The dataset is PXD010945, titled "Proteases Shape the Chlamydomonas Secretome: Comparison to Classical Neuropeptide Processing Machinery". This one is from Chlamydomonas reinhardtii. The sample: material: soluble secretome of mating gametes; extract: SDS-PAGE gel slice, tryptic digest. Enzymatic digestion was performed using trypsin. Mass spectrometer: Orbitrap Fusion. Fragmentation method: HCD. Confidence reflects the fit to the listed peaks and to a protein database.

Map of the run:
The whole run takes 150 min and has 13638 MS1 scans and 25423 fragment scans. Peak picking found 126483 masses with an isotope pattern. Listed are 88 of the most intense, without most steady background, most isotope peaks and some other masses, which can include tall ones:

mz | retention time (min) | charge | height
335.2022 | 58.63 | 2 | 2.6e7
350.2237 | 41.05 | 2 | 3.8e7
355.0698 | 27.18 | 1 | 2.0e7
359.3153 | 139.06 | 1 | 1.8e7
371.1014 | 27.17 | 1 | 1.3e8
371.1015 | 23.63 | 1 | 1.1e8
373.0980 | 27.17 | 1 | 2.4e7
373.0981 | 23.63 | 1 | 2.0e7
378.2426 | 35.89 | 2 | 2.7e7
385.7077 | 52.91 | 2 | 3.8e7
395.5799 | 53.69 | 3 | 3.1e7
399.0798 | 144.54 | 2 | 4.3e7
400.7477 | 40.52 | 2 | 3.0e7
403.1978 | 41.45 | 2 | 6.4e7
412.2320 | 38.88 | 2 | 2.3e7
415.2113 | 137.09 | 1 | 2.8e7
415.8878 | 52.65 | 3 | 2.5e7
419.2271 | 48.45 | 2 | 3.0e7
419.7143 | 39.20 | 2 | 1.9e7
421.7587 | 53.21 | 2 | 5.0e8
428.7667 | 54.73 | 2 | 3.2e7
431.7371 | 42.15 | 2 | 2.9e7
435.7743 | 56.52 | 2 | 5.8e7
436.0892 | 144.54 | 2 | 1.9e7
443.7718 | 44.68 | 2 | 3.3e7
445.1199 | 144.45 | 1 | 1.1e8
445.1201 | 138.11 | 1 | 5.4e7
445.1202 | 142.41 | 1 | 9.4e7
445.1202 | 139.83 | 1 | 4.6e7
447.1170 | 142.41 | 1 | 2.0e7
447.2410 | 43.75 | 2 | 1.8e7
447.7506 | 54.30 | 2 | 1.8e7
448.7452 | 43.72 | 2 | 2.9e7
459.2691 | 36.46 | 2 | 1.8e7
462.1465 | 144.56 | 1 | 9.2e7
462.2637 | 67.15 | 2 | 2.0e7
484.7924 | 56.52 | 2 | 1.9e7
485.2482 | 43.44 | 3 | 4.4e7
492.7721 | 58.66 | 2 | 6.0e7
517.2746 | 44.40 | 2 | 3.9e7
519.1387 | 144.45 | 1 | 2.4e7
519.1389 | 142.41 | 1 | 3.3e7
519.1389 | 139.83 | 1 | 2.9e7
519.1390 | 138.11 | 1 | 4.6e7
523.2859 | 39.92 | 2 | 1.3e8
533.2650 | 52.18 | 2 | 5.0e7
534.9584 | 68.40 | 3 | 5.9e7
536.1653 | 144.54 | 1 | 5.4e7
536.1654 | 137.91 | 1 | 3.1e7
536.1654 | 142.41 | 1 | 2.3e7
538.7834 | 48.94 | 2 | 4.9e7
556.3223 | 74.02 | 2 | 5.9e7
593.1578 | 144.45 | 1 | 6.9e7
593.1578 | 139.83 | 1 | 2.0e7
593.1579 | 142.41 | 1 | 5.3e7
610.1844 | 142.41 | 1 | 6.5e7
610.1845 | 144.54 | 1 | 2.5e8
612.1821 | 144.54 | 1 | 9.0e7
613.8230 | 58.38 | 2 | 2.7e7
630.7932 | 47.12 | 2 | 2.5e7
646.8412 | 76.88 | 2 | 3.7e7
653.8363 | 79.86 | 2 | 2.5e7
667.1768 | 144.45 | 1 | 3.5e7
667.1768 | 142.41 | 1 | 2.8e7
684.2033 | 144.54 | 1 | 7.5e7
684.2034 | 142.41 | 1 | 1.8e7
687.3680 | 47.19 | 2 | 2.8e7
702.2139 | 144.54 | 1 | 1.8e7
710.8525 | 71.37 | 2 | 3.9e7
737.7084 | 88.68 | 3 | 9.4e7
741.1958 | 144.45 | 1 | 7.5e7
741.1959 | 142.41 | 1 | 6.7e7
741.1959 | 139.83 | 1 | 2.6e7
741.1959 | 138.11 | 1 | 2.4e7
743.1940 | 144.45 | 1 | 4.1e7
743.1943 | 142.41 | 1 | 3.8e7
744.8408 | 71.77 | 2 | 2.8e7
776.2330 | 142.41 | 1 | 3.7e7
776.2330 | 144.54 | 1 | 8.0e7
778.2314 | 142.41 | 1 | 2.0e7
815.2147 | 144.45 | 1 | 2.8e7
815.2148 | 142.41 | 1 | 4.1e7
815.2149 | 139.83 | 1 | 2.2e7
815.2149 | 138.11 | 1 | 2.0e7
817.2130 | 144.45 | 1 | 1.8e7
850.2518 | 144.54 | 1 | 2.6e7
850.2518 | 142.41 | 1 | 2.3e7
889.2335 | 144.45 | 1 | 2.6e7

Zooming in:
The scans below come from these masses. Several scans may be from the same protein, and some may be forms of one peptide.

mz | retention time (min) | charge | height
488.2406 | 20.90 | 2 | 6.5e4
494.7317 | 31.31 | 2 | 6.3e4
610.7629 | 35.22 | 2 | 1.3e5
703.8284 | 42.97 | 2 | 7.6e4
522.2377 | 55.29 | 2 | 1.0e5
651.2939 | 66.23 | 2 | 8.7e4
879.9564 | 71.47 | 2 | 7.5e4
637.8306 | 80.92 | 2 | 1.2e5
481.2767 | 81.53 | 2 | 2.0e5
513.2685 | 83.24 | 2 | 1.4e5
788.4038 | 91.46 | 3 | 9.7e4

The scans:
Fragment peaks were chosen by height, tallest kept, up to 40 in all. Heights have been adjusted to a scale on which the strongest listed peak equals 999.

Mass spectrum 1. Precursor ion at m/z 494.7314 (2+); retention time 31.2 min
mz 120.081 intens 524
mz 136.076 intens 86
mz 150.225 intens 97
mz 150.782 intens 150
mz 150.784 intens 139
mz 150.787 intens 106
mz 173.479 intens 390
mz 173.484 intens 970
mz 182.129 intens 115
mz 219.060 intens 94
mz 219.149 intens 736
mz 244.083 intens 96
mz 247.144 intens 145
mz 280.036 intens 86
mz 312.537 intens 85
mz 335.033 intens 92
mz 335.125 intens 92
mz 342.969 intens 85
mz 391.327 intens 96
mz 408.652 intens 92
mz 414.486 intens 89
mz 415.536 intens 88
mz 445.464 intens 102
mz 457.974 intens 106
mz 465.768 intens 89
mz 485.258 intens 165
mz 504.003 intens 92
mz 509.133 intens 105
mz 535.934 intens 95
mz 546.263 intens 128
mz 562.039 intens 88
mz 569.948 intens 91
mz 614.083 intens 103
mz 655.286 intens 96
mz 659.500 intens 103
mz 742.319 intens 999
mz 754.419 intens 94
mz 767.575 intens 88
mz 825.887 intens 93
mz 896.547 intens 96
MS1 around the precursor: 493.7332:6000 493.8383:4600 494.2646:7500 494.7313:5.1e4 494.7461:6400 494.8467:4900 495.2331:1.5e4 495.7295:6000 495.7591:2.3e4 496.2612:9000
Best match: FVSGYC(cam)QK, 0.85
Protein: Aminoglycoside phosphotransferase domain-containing protein (CHLRE_07g334350v5, A0A2K3DK39)
Fragment ions:
imm. F	120.081
imm. Y	136.076
a2	219.149
b2	247.144
y5	655.286
y6	742.319

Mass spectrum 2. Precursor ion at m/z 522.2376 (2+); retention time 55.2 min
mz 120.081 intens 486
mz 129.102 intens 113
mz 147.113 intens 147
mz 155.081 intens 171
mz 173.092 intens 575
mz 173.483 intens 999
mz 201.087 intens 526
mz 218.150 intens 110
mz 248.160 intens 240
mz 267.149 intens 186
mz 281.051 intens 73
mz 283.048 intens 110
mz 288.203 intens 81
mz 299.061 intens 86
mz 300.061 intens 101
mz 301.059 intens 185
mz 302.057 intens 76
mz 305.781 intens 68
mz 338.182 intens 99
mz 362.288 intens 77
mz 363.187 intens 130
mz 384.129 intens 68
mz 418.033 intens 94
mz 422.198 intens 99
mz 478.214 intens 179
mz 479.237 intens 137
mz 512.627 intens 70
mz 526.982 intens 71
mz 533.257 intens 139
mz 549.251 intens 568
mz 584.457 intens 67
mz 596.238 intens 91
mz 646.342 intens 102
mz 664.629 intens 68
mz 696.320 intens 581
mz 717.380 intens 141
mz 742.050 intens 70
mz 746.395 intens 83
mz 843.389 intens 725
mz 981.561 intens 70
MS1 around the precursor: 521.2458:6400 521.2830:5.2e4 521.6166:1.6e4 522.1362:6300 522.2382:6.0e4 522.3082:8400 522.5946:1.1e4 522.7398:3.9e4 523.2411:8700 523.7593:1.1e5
Best match: AEFFADDTK, 0.99
Protein: Pherophorin-C6 protein (Q3HTK1)
Fragment ions:
imm. F	120.081
y1-H2O	129.102
y1	147.113
a2	173.092
b2	201.087
y2	248.160
y3	363.187
y7 2+	422.198
y4	478.214
y5	549.251
y6	696.320
y7	843.389
Looks chimeric with: AAAHQPVAVAIEADAK, charge 3, m/z 521.28; its peaks: y2 218.150, b5 479.237, y5 533.257, y6 646.342, y7 717.380, b8 746.395

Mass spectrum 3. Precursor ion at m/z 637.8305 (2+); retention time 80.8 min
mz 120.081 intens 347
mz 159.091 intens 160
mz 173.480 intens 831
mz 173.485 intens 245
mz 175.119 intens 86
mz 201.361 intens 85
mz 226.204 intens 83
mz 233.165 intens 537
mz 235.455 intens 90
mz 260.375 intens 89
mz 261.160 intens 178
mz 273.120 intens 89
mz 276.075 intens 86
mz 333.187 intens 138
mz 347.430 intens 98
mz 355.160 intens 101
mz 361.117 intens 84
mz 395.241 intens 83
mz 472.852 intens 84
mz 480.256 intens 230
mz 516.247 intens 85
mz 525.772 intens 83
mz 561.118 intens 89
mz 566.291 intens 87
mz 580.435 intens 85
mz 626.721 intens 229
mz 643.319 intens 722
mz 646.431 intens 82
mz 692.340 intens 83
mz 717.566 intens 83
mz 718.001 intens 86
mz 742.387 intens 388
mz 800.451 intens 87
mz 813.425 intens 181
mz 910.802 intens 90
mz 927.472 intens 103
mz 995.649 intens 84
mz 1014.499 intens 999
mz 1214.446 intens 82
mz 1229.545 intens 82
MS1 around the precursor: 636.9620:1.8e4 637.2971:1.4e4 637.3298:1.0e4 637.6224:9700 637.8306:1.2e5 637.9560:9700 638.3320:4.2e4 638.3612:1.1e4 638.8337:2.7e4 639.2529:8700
Best match: IFSNAVYFTGR, 0.99
Protein: Aminoglycoside phosphotransferase domain-containing protein (CHLRE_07g334350v5, A0A2K3DK39)
Fragment ions:
imm. F	120.081
y1	175.119
a2	233.165
b2	261.160
SNA internal	273.120
y3	333.187
y4	480.256
b5-NH3	516.247
y5	643.319
y6	742.387
y7	813.425
y8	927.472
y9	1014.499

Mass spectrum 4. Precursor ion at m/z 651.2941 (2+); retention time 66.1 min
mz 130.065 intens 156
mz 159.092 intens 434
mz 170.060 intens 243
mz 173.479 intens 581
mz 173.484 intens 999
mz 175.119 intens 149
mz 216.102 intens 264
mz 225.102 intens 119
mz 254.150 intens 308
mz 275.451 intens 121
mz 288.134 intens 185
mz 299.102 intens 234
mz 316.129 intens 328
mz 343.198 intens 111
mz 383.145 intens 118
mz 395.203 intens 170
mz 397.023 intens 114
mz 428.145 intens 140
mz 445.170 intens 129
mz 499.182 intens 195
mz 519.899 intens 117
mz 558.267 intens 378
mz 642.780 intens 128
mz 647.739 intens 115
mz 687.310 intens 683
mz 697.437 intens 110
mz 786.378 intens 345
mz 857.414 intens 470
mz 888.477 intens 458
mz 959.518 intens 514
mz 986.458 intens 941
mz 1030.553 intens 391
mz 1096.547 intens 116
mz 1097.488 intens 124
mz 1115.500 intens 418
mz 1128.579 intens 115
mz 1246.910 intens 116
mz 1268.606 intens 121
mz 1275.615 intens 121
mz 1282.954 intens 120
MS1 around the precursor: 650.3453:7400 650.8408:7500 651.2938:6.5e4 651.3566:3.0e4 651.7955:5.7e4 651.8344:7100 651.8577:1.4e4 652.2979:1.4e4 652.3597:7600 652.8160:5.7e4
Best match: WEEAVEYYGR, 0.99
Protein: Uncharacterized protein (CHLRE_12g537550v5, A0A2K3D588)
Fragment ions:
imm. W	159.092
y1	175.119
a2	288.134
b2	316.129
y3	395.203
b3	445.170
y4	558.267
precursor-NH3 2+	642.780
y5	687.310
y6	786.378
y7	857.414
y8	986.458
y9-H2O	1097.488
y9	1115.500
Looks chimeric with: ATVAAGEEALTIR, charge 2, m/z 651.36; its peaks: b4 343.198, y8 888.477, y9 959.518, y10 1030.553

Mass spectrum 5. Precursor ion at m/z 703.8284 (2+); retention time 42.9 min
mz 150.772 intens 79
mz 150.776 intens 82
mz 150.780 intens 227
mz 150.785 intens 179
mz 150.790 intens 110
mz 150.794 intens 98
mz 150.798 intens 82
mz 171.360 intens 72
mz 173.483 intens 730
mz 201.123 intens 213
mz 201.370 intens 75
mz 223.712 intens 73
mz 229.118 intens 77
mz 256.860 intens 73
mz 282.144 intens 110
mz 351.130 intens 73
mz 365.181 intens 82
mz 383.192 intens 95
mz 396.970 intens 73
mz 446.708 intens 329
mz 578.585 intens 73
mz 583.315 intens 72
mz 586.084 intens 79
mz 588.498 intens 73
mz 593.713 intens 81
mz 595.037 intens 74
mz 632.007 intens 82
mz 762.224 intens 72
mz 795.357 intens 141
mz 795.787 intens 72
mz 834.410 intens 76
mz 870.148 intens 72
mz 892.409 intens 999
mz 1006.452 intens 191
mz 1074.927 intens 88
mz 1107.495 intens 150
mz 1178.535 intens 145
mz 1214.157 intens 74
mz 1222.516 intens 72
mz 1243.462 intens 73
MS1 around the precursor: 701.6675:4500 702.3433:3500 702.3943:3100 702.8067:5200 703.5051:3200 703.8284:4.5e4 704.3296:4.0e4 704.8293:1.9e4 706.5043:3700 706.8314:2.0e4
Best match: EVATNPQFNAC(cam)R, 0.90
Protein: Aminoglycoside phosphotransferase domain-containing protein (CHLRE_07g334350v5, A0A2K3DK39)
Fragment ions:
a2	201.123
b2	229.118
b3-H2O	282.144
b4-H2O	383.192
y7 2+	446.708
y6	795.357
y7	892.409
y8	1006.452
y9	1107.495
y10	1178.535

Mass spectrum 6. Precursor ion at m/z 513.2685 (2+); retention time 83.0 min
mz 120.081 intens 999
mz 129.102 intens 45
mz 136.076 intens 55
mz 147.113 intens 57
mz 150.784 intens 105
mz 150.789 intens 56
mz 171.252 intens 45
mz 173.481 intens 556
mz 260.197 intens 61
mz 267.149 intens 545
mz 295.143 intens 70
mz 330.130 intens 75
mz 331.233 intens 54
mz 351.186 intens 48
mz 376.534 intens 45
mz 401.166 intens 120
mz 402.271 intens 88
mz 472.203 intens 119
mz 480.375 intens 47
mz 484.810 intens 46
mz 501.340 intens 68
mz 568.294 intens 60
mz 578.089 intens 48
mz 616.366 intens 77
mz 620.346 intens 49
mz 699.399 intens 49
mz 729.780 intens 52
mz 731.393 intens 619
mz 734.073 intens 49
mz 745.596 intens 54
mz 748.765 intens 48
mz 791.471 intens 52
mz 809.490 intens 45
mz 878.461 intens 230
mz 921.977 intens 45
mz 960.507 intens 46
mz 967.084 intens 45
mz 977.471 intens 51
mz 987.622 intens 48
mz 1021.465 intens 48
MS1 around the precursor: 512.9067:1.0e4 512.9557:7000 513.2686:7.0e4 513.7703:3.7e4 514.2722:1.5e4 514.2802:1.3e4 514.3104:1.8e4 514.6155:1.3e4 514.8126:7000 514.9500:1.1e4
Best match: FFDDVAALK, 0.99
Protein: Aminoglycoside phosphotransferase domain-containing protein (CHLRE_07g334350v5, A0A2K3DK39)
Fragment ions:
imm. F	120.081
y1-H2O	129.102
y1	147.113
y2	260.197
a2	267.149
b2	295.143
DDV internal	330.130
y3	331.233
DDVA internal	401.166
y4	402.271
y5	501.340
y6	616.366
y7	731.393
y8	878.461

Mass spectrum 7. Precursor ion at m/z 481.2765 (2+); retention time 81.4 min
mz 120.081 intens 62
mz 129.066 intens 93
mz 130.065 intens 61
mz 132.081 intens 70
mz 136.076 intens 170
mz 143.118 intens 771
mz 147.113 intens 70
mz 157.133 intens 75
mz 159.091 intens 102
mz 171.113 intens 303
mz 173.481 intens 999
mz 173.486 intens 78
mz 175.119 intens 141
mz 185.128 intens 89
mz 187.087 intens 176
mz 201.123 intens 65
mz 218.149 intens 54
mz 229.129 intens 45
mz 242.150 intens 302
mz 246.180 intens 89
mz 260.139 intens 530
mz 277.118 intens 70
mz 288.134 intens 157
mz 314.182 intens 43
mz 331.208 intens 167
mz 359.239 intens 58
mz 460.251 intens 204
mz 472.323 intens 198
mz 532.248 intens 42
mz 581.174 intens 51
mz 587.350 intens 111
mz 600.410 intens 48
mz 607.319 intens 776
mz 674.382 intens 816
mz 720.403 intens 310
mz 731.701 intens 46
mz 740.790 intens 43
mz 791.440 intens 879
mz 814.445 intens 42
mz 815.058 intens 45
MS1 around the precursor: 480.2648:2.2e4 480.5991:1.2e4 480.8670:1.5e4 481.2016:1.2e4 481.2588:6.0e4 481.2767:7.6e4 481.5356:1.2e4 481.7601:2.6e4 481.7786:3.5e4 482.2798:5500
Best match: AVALFEVGR, 0.99
Protein: Uncharacterized protein (CHLRE_12g537550v5, A0A2K3D588)
Fragment ions:
imm. F	120.081
a2	143.118
AL-CO internal	157.133
b2	171.113
y1	175.119
AL internal	185.128
b3	242.150
FE internal	277.118
y3-NH3	314.182
y3	331.208
y4	460.251
y5	607.319
y6	720.403
y7	791.440

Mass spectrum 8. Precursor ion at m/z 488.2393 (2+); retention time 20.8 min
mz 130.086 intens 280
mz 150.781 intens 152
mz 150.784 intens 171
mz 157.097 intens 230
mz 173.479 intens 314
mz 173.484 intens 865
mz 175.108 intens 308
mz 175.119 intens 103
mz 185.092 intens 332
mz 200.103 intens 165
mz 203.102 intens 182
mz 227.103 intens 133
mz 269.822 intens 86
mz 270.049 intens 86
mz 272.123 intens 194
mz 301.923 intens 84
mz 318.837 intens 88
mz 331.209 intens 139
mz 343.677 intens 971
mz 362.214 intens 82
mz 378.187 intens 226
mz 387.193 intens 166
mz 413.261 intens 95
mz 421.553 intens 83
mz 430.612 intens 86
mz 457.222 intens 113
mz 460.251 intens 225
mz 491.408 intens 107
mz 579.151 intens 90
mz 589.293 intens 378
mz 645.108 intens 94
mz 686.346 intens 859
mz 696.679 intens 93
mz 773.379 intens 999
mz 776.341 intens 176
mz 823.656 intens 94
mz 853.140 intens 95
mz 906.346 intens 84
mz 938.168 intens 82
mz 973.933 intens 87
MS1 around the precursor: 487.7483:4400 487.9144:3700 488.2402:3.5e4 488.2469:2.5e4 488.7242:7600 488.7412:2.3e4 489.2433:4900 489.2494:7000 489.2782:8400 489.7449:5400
Best match: TTSPEEVGR, 0.99
Protein: Aminoglycoside phosphotransferase domain-containing protein (CHLRE_07g334350v5, A0A2K3DK39)
Fragment ions:
VG internal	157.097
a2	175.108
y1	175.119
b2-H2O	185.092
b2	203.102
PE internal	227.103
b3-H2O	272.123
y3	331.209
y6 2+	343.677
y7-H2O 2+	378.187
y4	460.251
y5	589.293
y6	686.346
y7	773.379

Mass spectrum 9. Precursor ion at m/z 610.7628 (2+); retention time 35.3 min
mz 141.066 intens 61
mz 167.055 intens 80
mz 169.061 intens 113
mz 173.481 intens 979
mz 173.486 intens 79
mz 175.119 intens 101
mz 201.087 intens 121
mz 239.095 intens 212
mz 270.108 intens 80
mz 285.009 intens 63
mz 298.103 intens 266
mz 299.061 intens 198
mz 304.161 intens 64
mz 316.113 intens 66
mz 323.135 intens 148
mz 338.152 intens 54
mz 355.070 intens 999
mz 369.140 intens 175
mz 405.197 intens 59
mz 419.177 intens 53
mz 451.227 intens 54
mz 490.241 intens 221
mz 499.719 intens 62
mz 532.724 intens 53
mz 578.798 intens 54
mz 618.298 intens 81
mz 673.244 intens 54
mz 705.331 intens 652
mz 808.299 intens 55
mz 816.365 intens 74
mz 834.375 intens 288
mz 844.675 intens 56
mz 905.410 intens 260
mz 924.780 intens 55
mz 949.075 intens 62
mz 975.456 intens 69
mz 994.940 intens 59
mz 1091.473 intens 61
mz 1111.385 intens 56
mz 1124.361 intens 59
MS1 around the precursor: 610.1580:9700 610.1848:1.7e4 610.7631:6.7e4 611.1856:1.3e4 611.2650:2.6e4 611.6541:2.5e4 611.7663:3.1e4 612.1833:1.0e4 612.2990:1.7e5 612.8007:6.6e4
Best match: EGEAESQWER, 0.99
Protein: Uncharacterized protein (CHLRE_12g537550v5, A0A2K3D588)
Fragment ions:
b2-H2O	169.061
y1	175.119
b3-H2O	298.103
y2	304.161
b3	316.113
b4-H2O	369.140
y3	490.241
y4	618.298
y5	705.331
y6-H2O	816.365
y6	834.375
y7	905.410
y9	1091.473

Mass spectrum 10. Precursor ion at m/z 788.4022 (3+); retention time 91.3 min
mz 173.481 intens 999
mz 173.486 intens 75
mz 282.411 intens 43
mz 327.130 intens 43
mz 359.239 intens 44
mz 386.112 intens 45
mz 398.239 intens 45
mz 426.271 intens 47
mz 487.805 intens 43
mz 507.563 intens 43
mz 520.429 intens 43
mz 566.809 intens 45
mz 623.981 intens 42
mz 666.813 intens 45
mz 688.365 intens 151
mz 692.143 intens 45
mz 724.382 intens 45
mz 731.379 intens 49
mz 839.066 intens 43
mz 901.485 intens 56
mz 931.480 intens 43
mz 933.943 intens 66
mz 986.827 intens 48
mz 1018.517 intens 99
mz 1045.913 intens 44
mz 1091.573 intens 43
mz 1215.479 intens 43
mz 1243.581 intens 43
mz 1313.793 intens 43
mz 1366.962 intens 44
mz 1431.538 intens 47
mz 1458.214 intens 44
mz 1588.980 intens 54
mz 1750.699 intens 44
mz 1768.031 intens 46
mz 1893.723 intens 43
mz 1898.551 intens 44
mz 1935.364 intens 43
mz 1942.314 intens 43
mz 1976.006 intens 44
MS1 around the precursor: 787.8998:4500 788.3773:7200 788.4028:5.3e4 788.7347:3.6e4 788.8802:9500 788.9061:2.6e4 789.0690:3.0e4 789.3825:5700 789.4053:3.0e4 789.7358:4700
Best match: AVLAAAPNDPAGWNNLGNASGGLGR, 0.60
Protein: Uncharacterized protein (CHLRE_12g537550v5, A0A2K3D588), if the peptide is right
Fragment ions:
b5	426.271
y8	731.379
y10	901.485
y19 2+	933.943

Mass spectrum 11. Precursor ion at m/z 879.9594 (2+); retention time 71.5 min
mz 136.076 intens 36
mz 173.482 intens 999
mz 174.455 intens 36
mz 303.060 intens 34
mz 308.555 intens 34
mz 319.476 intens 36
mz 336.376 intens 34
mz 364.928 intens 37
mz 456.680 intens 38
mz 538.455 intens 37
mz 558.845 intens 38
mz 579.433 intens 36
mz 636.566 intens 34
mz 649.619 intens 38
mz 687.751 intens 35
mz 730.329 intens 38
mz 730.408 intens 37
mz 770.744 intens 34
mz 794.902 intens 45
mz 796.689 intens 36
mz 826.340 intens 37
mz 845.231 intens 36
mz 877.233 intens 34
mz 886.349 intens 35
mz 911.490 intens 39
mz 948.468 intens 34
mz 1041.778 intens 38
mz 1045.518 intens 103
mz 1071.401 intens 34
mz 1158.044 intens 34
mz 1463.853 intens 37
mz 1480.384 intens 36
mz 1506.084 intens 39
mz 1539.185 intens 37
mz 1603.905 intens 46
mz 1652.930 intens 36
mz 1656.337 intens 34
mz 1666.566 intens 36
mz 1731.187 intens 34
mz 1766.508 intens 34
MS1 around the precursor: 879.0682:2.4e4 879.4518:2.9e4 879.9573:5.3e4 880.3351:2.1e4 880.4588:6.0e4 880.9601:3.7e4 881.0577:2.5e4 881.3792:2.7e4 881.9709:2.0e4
Best match: none found

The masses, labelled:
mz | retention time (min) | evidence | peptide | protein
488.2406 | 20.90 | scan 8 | TTSPEEVGR | Aminoglycoside phosphotransferase domain-containing protein (A0A2K3DK39)
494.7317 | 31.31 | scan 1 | FVSGYC(cam)QK | Aminoglycoside phosphotransferase domain-containing protein (A0A2K3DK39)
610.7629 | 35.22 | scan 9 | EGEAESQWER | Uncharacterized protein (A0A2K3D588)
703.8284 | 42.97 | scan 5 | EVATNPQFNAC(cam)R | Aminoglycoside phosphotransferase domain-containing protein (A0A2K3DK39)
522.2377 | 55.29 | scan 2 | AEFFADDTK | Pherophorin-C6 protein (Q3HTK1)
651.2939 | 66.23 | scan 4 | WEEAVEYYGR | Uncharacterized protein (A0A2K3D588)
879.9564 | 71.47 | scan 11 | no label | -
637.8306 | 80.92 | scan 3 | IFSNAVYFTGR | Aminoglycoside phosphotransferase domain-containing protein (A0A2K3DK39)
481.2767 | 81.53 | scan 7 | AVALFEVGR | Uncharacterized protein (A0A2K3D588)
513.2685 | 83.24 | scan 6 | FFDDVAALK | Aminoglycoside phosphotransferase domain-containing protein (A0A2K3DK39)
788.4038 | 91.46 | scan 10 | AVLAAAPNDPAGWNNLGNASGGLGR (uncertain) | Uncharacterized protein (A0A2K3D588), if the peptide is right

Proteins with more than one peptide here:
- Scans 1, 3, 5, 6 and 8: 5 peptides of Aminoglycoside phosphotransferase domain-containing protein (CHLRE_07g334350v5, A0A2K3DK39). These scans cover residues 58-66, 156-164, 209-220, 304-311 and 330-340 of its 386 residues.
- Scans 4, 7 and 9: 3 peptides of Uncharacterized protein (CHLRE_12g537550v5, A0A2K3D588). These scans cover residues 223-232, 248-256 and 291-300 of its 338 residues. Scan 10 may belong here too.